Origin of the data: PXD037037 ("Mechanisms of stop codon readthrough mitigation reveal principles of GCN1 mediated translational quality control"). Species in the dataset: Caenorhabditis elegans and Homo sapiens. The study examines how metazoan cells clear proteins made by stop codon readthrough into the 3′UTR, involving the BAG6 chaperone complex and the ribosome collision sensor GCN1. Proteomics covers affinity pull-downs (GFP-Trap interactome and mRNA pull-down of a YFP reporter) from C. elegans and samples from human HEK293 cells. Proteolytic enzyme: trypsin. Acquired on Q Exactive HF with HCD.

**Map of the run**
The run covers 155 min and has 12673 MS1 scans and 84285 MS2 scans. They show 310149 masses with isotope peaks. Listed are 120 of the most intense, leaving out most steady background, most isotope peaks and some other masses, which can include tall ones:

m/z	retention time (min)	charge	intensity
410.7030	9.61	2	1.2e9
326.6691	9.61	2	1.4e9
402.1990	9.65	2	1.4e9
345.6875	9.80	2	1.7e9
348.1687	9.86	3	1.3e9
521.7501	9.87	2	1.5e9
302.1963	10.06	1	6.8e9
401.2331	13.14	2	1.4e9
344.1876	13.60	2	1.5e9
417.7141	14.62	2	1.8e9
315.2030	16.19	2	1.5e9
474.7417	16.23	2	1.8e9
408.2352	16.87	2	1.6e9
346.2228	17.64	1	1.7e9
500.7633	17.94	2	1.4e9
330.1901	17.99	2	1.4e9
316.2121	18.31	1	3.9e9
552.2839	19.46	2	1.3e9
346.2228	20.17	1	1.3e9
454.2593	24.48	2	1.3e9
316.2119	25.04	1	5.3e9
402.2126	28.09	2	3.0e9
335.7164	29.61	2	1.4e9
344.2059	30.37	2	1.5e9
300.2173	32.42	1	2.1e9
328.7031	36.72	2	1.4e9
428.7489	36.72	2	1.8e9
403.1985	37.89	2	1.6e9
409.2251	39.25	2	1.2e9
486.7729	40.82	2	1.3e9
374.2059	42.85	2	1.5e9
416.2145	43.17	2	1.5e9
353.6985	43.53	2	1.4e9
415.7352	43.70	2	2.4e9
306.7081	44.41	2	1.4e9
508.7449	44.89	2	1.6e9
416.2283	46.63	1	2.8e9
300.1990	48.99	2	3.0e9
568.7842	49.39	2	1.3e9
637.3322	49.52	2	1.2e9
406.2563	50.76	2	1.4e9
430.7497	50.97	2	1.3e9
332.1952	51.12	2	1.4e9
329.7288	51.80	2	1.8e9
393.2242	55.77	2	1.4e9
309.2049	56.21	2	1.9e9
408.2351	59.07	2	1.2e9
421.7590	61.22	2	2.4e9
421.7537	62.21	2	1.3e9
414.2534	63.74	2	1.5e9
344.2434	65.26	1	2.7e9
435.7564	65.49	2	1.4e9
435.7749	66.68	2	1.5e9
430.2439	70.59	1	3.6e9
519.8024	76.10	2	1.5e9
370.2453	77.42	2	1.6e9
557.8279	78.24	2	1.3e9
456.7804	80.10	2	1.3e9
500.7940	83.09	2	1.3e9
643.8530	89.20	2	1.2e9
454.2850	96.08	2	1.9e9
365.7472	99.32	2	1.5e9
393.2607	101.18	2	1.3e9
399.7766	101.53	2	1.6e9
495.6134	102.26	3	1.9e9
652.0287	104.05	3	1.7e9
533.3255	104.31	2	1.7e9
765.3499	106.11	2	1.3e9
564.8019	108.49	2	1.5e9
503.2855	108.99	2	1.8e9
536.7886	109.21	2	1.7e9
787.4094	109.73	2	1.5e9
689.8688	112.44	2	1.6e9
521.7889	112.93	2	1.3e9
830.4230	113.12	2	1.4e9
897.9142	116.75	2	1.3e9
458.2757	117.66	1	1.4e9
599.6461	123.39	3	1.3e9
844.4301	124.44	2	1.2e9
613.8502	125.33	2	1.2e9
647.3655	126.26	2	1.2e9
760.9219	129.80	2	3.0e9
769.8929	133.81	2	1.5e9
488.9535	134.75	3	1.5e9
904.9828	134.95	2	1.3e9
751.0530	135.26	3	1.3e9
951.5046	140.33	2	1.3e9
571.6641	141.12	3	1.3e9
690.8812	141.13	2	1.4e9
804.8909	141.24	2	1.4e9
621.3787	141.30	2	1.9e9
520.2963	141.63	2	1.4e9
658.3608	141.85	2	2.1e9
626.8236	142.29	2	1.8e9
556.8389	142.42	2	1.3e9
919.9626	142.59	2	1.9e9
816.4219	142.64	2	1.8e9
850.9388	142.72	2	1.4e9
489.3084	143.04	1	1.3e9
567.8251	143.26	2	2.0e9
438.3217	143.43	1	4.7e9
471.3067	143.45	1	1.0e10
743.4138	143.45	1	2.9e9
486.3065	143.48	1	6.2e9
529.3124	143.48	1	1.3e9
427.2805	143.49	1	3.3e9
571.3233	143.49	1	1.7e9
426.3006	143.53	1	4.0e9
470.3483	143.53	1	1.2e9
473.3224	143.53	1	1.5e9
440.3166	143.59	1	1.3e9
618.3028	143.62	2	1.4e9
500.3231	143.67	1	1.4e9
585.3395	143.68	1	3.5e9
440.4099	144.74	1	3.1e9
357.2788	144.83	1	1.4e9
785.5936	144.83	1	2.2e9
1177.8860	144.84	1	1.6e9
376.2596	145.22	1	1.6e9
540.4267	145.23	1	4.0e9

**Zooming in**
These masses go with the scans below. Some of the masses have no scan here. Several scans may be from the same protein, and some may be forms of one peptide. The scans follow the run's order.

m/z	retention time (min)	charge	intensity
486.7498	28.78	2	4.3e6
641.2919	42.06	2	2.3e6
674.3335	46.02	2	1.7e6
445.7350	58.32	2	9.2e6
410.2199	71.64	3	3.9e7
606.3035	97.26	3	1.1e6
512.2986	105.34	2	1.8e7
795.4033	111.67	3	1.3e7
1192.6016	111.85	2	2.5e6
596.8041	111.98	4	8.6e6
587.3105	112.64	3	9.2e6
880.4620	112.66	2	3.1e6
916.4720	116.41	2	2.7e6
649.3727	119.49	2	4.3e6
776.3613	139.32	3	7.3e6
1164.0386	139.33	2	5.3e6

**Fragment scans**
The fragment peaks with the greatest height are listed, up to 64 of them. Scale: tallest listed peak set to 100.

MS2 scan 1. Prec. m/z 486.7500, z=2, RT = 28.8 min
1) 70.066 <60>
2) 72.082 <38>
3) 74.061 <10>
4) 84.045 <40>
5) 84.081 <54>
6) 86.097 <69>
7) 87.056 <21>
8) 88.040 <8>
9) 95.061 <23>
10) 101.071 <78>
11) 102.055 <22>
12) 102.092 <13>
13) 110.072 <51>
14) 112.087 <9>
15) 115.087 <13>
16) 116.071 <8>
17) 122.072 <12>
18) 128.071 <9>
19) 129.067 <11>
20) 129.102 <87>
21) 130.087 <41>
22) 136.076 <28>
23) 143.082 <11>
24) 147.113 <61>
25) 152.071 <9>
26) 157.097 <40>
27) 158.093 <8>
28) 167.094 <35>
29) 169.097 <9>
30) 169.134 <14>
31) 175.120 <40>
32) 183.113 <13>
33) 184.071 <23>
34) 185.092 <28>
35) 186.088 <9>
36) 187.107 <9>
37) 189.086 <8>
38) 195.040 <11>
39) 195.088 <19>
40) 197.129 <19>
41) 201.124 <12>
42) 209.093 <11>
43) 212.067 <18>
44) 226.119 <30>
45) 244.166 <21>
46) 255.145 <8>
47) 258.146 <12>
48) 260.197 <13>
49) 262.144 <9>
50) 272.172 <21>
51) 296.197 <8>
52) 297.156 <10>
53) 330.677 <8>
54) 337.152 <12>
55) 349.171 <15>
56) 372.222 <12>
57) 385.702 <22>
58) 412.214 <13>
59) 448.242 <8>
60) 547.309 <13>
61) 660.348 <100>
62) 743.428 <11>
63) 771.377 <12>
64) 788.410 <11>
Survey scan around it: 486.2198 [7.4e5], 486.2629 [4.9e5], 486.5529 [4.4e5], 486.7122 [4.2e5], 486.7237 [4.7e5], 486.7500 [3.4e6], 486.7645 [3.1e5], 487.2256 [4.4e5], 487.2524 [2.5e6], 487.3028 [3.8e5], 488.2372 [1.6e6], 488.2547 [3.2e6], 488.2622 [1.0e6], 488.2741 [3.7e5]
Ion assignments: 660.348 y5 | 101.071 imm. Q | 70.066 imm. P | 84.045 imm. Q-NH3 | 175.120 y1 | 157.097 a2 | 136.076 imm. Y | 185.092 b2 | 272.172 y2 | 771.377 y6-NH3 | 788.410 y6 | 112.087 imm. R-NH3 | 330.677 y5++ | 255.145 y2-NH3 | 158.093 y1-NH3
Best candidate: SPQPQYPR (prob. 0.95)
From: Dauer Up-Regulated (dur-1, H9G2U2)

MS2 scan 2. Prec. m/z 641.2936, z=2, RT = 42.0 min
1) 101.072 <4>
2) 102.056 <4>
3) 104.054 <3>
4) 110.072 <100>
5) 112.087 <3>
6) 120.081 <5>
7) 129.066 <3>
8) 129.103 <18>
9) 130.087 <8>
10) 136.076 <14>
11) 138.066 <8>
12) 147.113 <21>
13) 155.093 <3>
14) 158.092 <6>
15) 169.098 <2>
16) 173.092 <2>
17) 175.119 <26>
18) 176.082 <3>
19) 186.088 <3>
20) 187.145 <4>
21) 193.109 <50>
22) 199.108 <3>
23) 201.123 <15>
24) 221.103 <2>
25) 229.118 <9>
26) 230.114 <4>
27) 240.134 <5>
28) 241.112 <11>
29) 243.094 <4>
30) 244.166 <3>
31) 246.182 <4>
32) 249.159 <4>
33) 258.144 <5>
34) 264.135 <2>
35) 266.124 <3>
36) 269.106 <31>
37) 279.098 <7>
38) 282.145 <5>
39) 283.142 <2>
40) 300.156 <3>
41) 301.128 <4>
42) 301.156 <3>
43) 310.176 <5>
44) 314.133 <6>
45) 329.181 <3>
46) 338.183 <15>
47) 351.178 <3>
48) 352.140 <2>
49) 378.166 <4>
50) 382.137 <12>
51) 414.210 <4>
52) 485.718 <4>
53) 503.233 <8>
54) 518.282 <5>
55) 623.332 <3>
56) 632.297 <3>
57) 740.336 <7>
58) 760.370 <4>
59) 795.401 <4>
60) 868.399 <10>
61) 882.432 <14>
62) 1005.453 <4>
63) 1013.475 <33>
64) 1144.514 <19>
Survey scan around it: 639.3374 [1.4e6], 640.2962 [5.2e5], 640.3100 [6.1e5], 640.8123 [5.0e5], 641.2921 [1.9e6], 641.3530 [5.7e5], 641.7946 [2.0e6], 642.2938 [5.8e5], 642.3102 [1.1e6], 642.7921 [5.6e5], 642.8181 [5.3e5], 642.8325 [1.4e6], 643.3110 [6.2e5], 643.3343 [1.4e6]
Ion assignments: 110.072 imm. H | 1013.475 y8 | 269.106 b2 | 175.119 y1 | 1144.514 y9 | 338.183 y2 | 136.076 imm. Y | 882.432 y7 | 382.137 b3-H2O | 241.112 a2 | 158.092 y1-NH3 | 795.401 y6 | 102.056 imm. E | 101.072 imm. Q | 112.087 imm. R-NH3 | 329.181 int. SQI | 104.054 imm. M
Best candidate: HMMSSQIEYR (prob. 0.99)
From: TransThyretin-Related family domain (CELE_D1086.17, A4UVL1)

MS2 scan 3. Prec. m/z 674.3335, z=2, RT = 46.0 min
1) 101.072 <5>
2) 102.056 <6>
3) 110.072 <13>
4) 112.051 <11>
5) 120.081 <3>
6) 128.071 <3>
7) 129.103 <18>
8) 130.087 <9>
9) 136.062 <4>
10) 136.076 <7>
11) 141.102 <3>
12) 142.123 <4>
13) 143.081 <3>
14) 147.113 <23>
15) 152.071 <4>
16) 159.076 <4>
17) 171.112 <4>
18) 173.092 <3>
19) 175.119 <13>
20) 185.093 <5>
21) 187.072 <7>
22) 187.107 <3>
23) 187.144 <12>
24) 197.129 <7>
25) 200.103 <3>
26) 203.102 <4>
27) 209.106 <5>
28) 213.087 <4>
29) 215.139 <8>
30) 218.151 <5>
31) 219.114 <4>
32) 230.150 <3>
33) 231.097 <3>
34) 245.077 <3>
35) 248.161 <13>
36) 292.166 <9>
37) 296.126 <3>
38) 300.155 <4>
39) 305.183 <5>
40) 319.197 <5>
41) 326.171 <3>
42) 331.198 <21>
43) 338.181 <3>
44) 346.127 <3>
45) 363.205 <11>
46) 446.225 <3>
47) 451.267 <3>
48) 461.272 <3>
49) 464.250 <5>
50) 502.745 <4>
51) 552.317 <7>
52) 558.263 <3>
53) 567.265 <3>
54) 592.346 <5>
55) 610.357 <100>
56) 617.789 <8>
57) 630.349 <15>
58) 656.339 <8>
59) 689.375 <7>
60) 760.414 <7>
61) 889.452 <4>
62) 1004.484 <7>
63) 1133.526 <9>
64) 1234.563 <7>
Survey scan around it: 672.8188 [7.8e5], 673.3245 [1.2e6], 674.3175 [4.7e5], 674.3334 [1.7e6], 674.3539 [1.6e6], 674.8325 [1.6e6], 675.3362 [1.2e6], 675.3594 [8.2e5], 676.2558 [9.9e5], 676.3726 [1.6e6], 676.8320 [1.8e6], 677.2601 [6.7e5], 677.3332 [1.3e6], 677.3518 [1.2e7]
Ion assignments: 175.119 y1 | 110.072 imm. H | 187.144 a2 | 1133.526 y9 | 215.139 b2 | 617.789 y10++ | 552.317 y4 | 760.414 y6 | 1004.484 y8 | 197.129 b2-H2O | 689.375 y5 | 136.076 imm. Y | 1234.563 y10 | 102.056 imm. E | 889.452 y7 | 502.745 y8++ | 326.171 b3-H2O | 451.267 y3 | 567.265 y9++ | 346.127 int. TED | 338.181 y2 | 558.263 y9-H2O++
Best candidate: ITEDEAHTLYR (prob. 0.99)
From: CCHC-type domain-containing protein (CELE_F07E5.5, P91223)

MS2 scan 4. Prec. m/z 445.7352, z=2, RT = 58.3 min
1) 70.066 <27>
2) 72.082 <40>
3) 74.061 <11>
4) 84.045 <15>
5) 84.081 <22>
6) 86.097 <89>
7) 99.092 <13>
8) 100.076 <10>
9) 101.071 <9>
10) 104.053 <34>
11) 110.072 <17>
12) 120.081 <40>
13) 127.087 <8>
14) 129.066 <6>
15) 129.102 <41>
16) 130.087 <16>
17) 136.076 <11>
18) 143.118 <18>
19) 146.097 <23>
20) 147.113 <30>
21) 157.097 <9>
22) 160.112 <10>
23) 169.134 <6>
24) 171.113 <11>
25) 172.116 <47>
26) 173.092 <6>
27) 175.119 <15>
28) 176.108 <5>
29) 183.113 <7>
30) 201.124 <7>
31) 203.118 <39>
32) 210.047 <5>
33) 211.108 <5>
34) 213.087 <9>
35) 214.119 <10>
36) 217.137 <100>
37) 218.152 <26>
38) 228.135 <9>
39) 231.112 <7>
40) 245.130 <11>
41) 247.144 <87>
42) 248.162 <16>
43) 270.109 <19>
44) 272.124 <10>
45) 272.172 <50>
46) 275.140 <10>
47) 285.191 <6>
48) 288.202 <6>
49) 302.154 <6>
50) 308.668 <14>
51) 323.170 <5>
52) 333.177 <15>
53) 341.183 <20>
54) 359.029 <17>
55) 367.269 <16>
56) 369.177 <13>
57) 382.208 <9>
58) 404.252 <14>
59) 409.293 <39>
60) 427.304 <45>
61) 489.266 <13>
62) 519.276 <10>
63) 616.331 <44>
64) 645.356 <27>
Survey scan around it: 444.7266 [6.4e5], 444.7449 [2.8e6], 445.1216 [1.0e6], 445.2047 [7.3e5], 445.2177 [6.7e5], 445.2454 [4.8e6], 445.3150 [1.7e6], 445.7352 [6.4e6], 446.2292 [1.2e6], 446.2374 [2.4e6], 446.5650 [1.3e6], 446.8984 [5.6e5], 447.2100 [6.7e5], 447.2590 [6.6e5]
Ion assignments: none
Best candidate: none found

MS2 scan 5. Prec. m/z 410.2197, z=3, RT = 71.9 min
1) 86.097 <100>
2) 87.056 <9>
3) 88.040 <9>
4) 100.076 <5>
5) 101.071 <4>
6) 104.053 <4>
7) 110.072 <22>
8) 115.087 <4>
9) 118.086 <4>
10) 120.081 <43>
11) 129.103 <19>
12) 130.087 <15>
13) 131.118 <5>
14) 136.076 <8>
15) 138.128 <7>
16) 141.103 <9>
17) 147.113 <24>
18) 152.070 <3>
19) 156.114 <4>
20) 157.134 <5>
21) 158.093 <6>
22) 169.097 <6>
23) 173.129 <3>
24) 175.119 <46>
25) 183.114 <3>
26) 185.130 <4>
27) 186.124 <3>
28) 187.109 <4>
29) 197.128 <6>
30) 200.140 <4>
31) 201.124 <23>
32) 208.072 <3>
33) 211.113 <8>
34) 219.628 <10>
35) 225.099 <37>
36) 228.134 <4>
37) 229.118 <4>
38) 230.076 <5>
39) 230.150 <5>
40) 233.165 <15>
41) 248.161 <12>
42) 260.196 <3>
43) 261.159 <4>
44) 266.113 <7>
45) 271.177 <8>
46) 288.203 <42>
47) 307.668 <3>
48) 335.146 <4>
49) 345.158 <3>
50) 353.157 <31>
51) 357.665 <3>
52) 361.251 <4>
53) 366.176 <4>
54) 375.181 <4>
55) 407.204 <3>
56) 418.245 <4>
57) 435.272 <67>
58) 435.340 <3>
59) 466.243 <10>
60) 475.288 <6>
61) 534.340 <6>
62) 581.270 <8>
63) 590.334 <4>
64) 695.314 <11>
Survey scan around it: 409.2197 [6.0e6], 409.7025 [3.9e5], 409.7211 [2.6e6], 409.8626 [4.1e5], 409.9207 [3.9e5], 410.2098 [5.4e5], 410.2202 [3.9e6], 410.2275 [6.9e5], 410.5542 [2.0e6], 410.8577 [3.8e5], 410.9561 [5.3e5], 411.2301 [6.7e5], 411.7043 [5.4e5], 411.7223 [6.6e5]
Ion assignments: 86.097 imm. L/I | 435.272 y3 | 175.119 y1 | 120.081 imm. F | 288.203 y2 | 225.099 b2 | 353.157 b3 | 201.124 int. LD-CO | 110.072 imm. H | 233.165 int. FI-CO | 695.314 b6 | 466.243 b4 | 87.056 imm. N | 88.040 imm. D | 581.270 b5 | 271.177 y2-NH3 | 534.340 y4 | 158.093 y1-NH3 | 230.076 int. DN | 335.146 b3-H2O | 261.159 int. FI | 229.118 int. LD | 418.245 y3-NH3 | 101.071 imm. Q
Best candidate: SHQLDNVFIR (prob. 0.99)
From: Small nuclear ribonucleoprotein Sm D3 (snr-1, Q17348)

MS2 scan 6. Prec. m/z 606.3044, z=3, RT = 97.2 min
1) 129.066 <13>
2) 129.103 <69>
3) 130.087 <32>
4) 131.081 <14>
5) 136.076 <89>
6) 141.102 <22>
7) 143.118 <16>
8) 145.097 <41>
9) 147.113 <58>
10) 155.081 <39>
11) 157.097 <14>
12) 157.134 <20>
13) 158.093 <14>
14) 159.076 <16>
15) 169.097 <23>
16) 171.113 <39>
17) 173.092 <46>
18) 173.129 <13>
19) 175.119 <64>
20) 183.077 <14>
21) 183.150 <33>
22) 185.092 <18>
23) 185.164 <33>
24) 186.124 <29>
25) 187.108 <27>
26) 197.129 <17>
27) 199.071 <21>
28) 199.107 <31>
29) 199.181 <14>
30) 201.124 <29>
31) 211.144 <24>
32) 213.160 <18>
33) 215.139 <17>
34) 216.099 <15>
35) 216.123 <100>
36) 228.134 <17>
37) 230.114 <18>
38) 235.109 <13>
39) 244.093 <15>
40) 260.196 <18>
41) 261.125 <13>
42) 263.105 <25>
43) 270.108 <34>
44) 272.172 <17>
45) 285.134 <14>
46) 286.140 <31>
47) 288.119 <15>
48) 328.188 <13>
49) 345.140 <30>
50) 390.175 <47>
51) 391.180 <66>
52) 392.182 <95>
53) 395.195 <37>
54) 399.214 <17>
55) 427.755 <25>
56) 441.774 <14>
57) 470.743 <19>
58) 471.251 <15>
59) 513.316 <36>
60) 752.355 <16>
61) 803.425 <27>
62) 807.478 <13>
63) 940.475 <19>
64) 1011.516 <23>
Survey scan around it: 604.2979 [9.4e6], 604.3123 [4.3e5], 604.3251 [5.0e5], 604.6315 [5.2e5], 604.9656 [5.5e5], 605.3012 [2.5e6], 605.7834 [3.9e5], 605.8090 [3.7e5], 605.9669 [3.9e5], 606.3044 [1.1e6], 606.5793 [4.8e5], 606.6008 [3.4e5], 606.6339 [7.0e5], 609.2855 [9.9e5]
Ion assignments: 136.076 imm. Y | 175.119 y1 | 803.425 y6 | 1011.516 y8 | 470.743 y7++ | 940.475 y7 | 752.355 y12++ | 158.093 y1-NH3 | 183.077 b2-NH3
Best candidate: QAIDDYVAHC(+57.02)NIQLR at M+1 (prob. 0.70)
From: 5'-nucleotidase (CELE_Y10G11A.1, Q95ZJ9), if the peptide is right

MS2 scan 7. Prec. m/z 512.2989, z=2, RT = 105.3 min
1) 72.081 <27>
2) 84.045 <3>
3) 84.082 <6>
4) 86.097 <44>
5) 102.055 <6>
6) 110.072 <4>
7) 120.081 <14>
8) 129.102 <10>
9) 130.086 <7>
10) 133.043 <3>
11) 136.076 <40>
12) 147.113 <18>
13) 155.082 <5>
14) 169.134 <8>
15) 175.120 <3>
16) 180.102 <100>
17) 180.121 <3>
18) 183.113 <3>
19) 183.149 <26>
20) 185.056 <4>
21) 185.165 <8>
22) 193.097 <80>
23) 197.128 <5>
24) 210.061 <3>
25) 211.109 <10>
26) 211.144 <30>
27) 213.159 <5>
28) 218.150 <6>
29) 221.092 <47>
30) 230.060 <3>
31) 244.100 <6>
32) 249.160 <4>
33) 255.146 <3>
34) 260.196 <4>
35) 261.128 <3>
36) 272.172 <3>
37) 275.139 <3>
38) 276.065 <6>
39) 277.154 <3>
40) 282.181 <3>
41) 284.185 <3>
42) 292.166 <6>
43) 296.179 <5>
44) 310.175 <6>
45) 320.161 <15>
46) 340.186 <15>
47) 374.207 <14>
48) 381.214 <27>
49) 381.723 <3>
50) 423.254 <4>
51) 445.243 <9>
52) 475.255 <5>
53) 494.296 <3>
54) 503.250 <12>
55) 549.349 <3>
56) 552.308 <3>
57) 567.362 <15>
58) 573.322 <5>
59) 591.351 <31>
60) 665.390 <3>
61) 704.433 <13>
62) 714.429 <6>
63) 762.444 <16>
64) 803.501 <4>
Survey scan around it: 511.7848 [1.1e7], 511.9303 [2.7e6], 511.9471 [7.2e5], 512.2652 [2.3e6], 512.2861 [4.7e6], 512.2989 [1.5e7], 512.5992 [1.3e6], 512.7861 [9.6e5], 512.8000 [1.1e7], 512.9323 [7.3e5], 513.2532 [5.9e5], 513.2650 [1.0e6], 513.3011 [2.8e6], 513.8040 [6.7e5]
Ion assignments: 193.097 a2 | 221.092 b2 | 86.097 imm. L/I | 136.076 imm. Y | 591.351 y5 | 211.144 int. LP | 381.214 y3 | 72.081 imm. V | 183.149 int. LP-CO | 147.113 y1 | 320.161 b3 | 374.207 int. PIY | 704.433 y6 | 129.102 y1-H2O | 445.243 int. PIYA | 185.165 int. VL-CO | 130.086 y1-NH3 | 84.082 imm. K-NH3 | 292.166 a3 | 218.150 y2 | 296.179 y5++ | 213.159 int. VL | 803.501 y7 | 249.160 int. IY-CO | 494.296 y4 | 277.154 int. IY
Best candidate: GYVLPIYAK (prob. 0.99)
From: Major sperm protein (CELE_R07E5.15, O62342)

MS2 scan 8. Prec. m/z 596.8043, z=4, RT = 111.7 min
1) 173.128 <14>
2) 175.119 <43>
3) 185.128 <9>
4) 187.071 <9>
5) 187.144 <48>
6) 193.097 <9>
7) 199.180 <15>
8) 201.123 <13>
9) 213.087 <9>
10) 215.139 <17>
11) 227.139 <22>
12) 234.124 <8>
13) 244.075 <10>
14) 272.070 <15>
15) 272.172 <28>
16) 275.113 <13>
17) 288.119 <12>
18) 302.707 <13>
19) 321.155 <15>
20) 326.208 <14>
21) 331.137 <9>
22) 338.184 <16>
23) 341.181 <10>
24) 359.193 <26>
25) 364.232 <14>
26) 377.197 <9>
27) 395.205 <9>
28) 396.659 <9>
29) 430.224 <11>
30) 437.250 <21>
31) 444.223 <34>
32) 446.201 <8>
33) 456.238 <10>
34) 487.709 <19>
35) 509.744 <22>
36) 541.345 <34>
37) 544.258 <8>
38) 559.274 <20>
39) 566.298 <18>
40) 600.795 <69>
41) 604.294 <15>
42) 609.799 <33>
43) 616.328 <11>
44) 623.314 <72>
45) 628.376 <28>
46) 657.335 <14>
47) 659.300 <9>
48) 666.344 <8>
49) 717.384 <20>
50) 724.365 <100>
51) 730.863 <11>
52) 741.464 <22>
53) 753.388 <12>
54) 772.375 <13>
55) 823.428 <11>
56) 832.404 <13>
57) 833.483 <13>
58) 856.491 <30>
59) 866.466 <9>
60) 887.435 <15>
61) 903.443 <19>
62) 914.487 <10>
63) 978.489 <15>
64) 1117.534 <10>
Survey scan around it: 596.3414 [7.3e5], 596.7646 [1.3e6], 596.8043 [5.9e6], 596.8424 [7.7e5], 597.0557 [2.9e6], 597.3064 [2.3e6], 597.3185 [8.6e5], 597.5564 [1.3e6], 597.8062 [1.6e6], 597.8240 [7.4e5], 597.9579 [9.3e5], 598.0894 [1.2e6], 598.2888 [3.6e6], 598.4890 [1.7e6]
Ion assignments: 724.365 y6 | 623.314 y5 | 600.795 b11-H2O++ | 187.144 int. TL-CO | 175.119 y1 | 444.223 b8++ | 609.799 b11++ | 359.193 int. TVTG | 509.744 b9++ | 437.250 y3 | 559.274 b10++ | 566.298 y4 | 215.139 int. TL | 338.184 y2 | 887.435 b8 | 321.155 y2-NH3 | 199.180 a2 | 173.128 int. VT-CO | 364.232 b3 | 657.335 b12-H2O++ | 201.123 int. VT | 772.375 b14-H2O++ | 288.119 int. TGE | 730.863 b13++ | 823.428 y7 | 1117.534 b10 | 187.071 int. EG | 666.344 b12++
Best candidate: ILHEAEGHMVTLETVTGEVYR (prob. 0.99)
From: Small nuclear ribonucleoprotein Sm D3 (snr-1, Q17348)

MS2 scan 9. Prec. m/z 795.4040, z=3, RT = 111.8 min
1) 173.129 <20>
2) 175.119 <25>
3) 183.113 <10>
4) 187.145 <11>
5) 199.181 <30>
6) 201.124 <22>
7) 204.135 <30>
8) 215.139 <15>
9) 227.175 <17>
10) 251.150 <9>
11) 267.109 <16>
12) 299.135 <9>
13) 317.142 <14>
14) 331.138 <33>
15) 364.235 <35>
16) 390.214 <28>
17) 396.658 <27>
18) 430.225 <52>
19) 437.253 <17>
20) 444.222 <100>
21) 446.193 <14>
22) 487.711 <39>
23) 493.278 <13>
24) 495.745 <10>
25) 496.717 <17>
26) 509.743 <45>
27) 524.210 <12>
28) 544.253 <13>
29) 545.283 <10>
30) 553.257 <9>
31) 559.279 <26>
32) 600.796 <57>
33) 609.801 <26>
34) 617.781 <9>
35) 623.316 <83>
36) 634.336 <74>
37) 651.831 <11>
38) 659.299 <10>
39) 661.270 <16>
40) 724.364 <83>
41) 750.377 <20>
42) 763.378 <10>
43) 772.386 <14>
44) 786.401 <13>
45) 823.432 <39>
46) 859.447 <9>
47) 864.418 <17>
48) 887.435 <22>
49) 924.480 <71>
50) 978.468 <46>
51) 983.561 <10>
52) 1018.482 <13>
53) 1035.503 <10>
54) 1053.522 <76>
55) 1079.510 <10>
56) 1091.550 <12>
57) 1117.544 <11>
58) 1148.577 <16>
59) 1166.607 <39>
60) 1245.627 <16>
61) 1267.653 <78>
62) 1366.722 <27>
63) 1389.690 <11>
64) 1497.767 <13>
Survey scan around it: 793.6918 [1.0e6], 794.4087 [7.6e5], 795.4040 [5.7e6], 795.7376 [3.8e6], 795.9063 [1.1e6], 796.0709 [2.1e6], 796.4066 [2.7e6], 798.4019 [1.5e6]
The same neutral mass as scan 8, in a different charge state and at about the same time. The peaks in common include scan 8's b10, b10++, b11++, y1, y3, y5, y6 and y7.
Ion assignments: 444.222 b8++ | 724.364 y6 | 623.316 y5 | 1267.653 y11 | 1053.522 y9 | 634.336 y11++ | 924.480 y8 | 600.796 b11-H2O++ | 509.743 b9++ | 823.432 y7 | 1166.607 y10 | 364.235 b3 | 199.181 a2 | 1366.722 y12 | 609.801 b11++ | 559.279 b10++ | 175.119 y1 | 201.124 int. VT | 887.435 b8 | 173.129 int. VT-CO | 750.377 b7 | 437.253 y3 | 227.175 b2 | 267.109 int. HE | 215.139 int. TL | 772.386 b14-H2O++ | 1018.482 b9 | 1497.767 y13 | 493.278 b4 | 1117.544 b10 | 187.145 int. TL-CO | 1079.510 y19++ | 183.113 int. VT-H2O | 1035.503 y9-H2O | 859.447 a8 | 251.150 int. LH
Best candidate: ILHEAEGHMVTLETVTGEVYR (prob. 0.99)
From: Small nuclear ribonucleoprotein Sm D3 (snr-1, Q17348)

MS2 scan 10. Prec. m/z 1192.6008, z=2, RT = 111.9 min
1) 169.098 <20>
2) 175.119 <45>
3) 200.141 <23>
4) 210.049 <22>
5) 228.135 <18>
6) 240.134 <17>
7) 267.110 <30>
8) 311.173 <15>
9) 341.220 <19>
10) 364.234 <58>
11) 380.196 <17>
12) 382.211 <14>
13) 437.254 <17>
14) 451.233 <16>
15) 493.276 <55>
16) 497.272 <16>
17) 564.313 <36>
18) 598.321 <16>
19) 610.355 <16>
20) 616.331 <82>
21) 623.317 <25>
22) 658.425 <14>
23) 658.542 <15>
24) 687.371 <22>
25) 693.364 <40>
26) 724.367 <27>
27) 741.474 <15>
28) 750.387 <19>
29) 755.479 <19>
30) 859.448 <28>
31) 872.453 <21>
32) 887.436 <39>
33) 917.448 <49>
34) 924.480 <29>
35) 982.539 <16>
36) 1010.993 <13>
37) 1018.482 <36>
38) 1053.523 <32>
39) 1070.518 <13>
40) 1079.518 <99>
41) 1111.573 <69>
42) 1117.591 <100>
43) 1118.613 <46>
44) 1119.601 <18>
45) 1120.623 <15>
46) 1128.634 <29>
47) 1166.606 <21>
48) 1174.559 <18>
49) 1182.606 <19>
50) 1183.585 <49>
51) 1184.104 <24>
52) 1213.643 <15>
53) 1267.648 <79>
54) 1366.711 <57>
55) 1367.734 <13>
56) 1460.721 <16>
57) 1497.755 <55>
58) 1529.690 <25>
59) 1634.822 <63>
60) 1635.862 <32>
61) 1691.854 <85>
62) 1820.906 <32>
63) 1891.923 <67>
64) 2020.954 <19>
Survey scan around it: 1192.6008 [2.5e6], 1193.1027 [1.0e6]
Same neutral mass as scan 8, at another charge and at about the same time. The peaks in common include that scan's b3, b8, y1, y3, y5 and y6.
Ion assignments: 1079.518 y19++ | 1691.854 y15 | 1267.648 y11 | 1891.923 y17 | 1634.822 y14 | 364.234 b3 | 1366.711 y12 | 493.276 b4 | 1497.755 y13 | 1183.585 p-H2O++ | 175.119 y1 | 693.364 b6 | 887.436 b8 | 564.313 b5 | 1018.482 b9 | 1053.523 y9 | 1820.906 y16 | 267.110 int. HE | 924.480 y8 | 859.448 a8 | 724.367 y6 | 623.317 y5 | 1184.104 p-NH3++ | 872.453 b16-H2O++ | 1166.606 y10 | 2020.954 y18 | 750.387 b7 | 437.254 y3 | 380.196 int. LHE | 451.233 int. LHEA | 1460.721 b13 | 1010.993 y18++ | 1070.518 y19-H2O++
Best candidate: ILHEAEGHMVTLETVTGEVYR (prob. 0.99)
From: Small nuclear ribonucleoprotein Sm D3 (snr-1, Q17348)

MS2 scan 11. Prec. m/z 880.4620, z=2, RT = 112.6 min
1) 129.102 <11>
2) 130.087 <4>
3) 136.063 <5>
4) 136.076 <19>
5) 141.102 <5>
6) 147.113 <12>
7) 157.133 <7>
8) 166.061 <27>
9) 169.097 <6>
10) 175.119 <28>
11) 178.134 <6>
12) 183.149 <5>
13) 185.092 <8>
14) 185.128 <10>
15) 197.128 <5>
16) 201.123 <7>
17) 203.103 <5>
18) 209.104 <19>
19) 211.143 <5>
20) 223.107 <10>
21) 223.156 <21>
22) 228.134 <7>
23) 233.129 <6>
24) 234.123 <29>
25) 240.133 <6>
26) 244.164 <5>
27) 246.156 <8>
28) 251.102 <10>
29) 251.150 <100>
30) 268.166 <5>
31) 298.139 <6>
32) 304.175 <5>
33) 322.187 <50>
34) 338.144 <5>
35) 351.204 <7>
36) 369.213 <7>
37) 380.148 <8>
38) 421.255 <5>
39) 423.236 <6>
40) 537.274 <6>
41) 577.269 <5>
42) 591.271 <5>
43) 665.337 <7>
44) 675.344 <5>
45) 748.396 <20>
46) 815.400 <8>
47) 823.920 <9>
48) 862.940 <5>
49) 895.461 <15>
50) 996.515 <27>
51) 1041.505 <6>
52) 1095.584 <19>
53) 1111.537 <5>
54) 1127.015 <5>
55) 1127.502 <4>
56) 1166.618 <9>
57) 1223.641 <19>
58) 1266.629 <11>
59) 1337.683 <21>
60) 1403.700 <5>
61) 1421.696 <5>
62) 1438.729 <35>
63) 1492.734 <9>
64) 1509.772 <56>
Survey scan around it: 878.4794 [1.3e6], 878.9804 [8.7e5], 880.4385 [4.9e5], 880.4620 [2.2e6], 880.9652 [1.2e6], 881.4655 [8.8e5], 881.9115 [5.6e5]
Ion assignments: 251.150 b2 | 1509.772 y14 | 322.187 b3 | 1438.729 b14 | 175.119 y1 | 996.515 y8 | 1337.683 y12 | 223.156 a2 | 748.396 y6 | 1223.641 y11 | 1095.584 y9 | 209.104 int. HA | 895.461 y7 | 1166.618 y10 | 823.920 y15++ | 1492.734 y14-NH3 | 815.400 y15-NH3++ | 228.134 int. GAV | 201.123 int. VT | 665.337 b7 | 423.236 b4 | 537.274 b5 | 421.255 y3 | 304.175 b3-H2O | 1421.696 b14-NH3 | 577.269 b6-NH3
Best candidate: LHATNGAVTFPTEVFR (prob. 0.99)
From: Major sperm protein (CELE_R07E5.15, O62342)

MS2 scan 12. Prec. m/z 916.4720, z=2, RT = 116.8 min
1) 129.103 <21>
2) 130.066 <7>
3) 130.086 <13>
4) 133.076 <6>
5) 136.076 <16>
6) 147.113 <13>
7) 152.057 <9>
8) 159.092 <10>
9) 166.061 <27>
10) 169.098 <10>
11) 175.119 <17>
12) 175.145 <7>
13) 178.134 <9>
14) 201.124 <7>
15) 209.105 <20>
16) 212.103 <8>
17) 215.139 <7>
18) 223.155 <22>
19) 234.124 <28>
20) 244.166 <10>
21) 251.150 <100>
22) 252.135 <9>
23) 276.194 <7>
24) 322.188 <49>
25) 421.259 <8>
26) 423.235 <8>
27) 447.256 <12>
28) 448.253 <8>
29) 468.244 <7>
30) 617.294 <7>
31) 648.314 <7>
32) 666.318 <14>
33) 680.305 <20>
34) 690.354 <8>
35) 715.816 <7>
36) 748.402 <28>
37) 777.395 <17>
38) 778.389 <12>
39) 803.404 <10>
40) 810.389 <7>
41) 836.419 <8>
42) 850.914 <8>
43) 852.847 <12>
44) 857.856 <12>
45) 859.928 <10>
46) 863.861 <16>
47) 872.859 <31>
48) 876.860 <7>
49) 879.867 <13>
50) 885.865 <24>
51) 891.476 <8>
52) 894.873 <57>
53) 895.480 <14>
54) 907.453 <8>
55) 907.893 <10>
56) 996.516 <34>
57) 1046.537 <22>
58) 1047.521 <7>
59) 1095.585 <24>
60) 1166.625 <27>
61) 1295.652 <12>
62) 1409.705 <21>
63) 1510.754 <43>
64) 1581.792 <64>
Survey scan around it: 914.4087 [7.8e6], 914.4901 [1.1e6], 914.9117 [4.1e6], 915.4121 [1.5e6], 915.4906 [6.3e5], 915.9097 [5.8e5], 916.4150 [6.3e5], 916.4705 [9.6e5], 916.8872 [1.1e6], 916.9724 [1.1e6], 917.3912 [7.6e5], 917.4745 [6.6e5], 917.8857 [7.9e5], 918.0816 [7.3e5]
Ion assignments: 251.150 b2 | 1581.792 y14 | 322.188 b3 | 1510.754 b14 | 996.516 y8 | 748.402 y6 | 1166.625 y10 | 1095.585 y9 | 223.155 a2 | 1409.705 y12 | 209.105 int. HA | 175.119 y1 | 666.318 b6 | 1295.652 y11 | 859.928 y15++ | 836.419 b8 | 423.235 b4 | 421.259 y3 | 201.124 int. VT | 648.314 b6-H2O
Best candidate: LHATNEAVTFPTEVFR (prob. 0.99)
From: a variant or close relative of Major sperm protein (CELE_R07E5.15, O62342)

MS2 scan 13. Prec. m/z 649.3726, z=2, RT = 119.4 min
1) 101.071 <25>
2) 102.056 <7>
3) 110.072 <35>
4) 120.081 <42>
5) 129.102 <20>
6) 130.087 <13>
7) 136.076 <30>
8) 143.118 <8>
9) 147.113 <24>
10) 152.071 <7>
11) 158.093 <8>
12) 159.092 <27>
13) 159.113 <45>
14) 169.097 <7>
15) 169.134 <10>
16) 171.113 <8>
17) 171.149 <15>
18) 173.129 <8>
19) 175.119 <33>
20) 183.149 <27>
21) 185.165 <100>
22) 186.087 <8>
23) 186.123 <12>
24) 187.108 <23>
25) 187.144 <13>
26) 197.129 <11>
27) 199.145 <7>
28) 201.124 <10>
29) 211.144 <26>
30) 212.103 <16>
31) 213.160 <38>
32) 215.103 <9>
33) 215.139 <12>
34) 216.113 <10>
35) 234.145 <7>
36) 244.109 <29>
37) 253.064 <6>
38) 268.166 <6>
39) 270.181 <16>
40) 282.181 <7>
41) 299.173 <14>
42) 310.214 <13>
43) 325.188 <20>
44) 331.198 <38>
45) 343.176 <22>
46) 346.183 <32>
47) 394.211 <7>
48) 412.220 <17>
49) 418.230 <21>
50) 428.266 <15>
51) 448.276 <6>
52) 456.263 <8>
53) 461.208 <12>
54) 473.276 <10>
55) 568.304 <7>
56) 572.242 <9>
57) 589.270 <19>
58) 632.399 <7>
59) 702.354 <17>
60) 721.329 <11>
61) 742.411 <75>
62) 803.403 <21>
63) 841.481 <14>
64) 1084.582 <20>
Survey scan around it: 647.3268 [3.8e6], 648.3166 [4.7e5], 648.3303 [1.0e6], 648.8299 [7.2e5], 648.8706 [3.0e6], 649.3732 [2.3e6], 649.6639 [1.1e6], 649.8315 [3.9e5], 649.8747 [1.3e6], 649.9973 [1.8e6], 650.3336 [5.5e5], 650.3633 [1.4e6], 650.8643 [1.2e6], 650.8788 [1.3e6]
Ion assignments: 185.165 a2 | 742.411 y7 | 213.160 b2 | 331.198 y3 | 159.092 imm. W | 147.113 y1 | 343.176 int. VGW | 418.230 y4 | 129.102 y1-H2O | 1084.582 y10 | 325.188 int. PNL | 412.220 int. PNLS | 270.181 b3 | 428.266 a4 | 841.481 y8 | 130.087 y1-NH3 | 456.263 b4 | 234.145 y2
Best candidate: IVGWVPNLSPSK at M+1 (prob. 0.99)
From: Sodium/potassium-transporting ATPase subunit beta (nkb-2, Q9XUG9)

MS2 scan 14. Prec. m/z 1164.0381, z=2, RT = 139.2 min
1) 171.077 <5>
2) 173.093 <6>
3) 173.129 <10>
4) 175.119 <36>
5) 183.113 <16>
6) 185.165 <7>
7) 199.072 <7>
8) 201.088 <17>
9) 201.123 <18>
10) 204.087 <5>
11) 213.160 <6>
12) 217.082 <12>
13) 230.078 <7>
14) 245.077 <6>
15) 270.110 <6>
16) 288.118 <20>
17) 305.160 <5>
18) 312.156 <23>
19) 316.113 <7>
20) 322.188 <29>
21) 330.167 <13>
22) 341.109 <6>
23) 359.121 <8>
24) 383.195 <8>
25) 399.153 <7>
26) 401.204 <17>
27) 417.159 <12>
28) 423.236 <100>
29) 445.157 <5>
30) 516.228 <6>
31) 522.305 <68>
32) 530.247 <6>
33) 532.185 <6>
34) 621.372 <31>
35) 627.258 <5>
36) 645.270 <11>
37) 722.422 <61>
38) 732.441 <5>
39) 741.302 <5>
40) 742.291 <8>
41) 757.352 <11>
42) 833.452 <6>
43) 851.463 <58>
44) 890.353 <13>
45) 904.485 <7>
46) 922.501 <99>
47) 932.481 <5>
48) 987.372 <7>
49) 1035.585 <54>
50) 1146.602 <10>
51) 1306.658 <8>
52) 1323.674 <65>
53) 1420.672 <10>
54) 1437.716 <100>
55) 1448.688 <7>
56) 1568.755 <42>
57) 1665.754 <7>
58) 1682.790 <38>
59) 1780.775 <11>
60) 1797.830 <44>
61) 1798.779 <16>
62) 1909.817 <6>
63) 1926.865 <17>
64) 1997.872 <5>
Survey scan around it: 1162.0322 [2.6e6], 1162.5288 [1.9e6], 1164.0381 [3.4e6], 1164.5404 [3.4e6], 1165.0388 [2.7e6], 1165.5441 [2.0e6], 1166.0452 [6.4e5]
Ion assignments: 1437.716 y12 | 423.236 y3 | 922.501 y8 | 522.305 y4 | 1323.674 y11 | 722.422 y6 | 851.463 y7 | 1035.585 y9 | 1797.830 y15 | 1568.755 y13 | 1682.790 y14 | 175.119 y1 | 621.372 y5 | 322.188 y2 | 312.156 b3-H2O | 288.118 int. SEA | 201.123 b2 | 201.088 int. EA | 401.204 b4 | 1926.865 y16 | 183.113 b2-H2O | 330.167 b3 | 890.353 b8 | 217.082 int. SE | 417.159 int. SEAE | 645.270 b6 | 173.129 a2 | 1306.658 y11-NH3 | 742.291 b7-NH3 | 359.121 int. EDN | 383.195 b4-H2O | 904.485 y8-H2O | 199.072 int. SE-H2O | 987.372 b9-NH3 | 230.078 int. DN | 316.113 int. AED | 341.109 int. EDN-H2O | 833.452 y7-H2O | 530.247 b5 | 516.228 int. NC(+57.02)QL | 245.077 int. ED | 173.093 int. EA-CO | 270.110 int. SEA-H2O | 305.160 y2-NH3 | 445.157 int. EAED | 627.258 b6-H2O | 741.302 b7-H2O
Best candidate: LSEAEDNMNC(+57.02)QLAETVVTFR (prob. 0.99)
From: Small nuclear ribonucleoprotein Sm D3 (snr-1, Q17348)

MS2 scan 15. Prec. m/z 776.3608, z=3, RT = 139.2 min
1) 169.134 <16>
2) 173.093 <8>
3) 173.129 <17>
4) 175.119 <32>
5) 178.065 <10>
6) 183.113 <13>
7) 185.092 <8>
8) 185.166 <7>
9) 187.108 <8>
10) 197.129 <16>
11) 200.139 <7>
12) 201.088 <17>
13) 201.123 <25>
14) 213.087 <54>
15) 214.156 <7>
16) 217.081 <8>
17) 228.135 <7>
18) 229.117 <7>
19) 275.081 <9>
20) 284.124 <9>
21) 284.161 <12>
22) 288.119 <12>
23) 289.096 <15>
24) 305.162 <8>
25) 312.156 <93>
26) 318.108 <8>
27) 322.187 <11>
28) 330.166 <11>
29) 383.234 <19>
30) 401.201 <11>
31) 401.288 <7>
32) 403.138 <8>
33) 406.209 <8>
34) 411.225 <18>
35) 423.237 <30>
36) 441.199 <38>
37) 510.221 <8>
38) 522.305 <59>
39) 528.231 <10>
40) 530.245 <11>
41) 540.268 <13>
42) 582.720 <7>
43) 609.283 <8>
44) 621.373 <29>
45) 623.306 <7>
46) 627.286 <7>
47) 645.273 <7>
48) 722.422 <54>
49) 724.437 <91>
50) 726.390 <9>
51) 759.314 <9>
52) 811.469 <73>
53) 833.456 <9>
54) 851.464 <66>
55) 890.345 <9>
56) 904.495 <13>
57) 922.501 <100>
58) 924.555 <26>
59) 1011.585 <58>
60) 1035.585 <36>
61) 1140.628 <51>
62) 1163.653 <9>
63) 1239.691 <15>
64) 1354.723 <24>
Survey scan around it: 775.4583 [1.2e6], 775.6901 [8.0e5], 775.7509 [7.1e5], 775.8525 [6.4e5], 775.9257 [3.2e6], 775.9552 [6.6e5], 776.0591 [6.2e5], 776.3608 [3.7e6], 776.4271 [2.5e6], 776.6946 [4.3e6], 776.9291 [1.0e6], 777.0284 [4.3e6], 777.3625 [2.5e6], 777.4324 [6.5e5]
The same neutral mass as scan 14, in a different charge state and at about the same time. Shared peaks include scan 14's y2, y3, y4, y5, y6, y7, y8 and y9.
Ion assignments: 922.501 y8 | 312.156 b3-H2O | 851.464 y7 | 522.305 y4 | 722.422 y6 | 1035.585 y9 | 175.119 y1 | 423.237 y3 | 621.373 y5 | 201.123 b2 | 173.129 a2 | 201.088 int. EA | 289.096 int. C(+57.02)Q | 904.495 y8-H2O | 183.113 b2-H2O | 288.119 int. SEA | 330.166 b3 | 322.187 y2 | 401.201 b4 | 530.245 b5 | 759.314 b7 | 1163.653 y10 | 833.456 y7-H2O | 275.081 int. NC(+57.02) | 217.081 int. SE | 305.162 y2-NH3 | 403.138 int. NC(+57.02)Q | 406.209 y3-NH3 | 173.093 int. EA-CO | 645.273 b6
Best candidate: LSEAEDNMNC(+57.02)QLAETVVTFR (prob. 0.99)
From: Small nuclear ribonucleoprotein Sm D3 (snr-1, Q17348)

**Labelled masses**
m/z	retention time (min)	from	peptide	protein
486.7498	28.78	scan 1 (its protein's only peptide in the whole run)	SPQPQYPR	dur-1 (rests on one peptide)
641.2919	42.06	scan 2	HMMSSQIEYR	TransThyretin-Related family domain (A4UVL1)
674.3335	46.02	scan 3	ITEDEAHTLYR	CCHC-type domain-containing protein (P91223)
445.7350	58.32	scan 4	unknown	-
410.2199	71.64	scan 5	SHQLDNVFIR	snr-1
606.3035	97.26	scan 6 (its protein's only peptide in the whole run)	QAIDDYVAHC(+57.02)NIQLR at M+1 (uncertain)	5'-nucleotidase (Q95ZJ9), if the peptide is right (rests on one peptide)
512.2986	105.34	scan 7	GYVLPIYAK	Major sperm protein (O62342)
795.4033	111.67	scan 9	ILHEAEGHMVTLETVTGEVYR	snr-1
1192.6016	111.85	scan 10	ILHEAEGHMVTLETVTGEVYR	snr-1
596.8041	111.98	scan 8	ILHEAEGHMVTLETVTGEVYR	snr-1
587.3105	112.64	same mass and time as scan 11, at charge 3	LHATNGAVTFPTEVFR	Major sperm protein (O62342)
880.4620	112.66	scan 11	LHATNGAVTFPTEVFR	Major sperm protein (O62342)
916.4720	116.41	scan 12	LHATNEAVTFPTEVFR	a variant or close relative of Major sperm protein (O62342)
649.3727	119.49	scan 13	IVGWVPNLSPSK at M+1	nkb-2
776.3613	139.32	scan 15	LSEAEDNMNC(+57.02)QLAETVVTFR	snr-1
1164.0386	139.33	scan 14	LSEAEDNMNC(+57.02)QLAETVVTFR	snr-1

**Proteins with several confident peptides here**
- Scans 5, 8, 9, 10, 14 and 15: 3 peptides of Small nuclear ribonucleoprotein Sm D3 (snr-1, Q17348). These scans cover residues 10-30, 33-52 and 56-65 of its 136 residues.
- Scans 7, 11 and 12: 3 peptides of Major sperm protein (CELE_R07E5.15, O62342) or of its close relatives.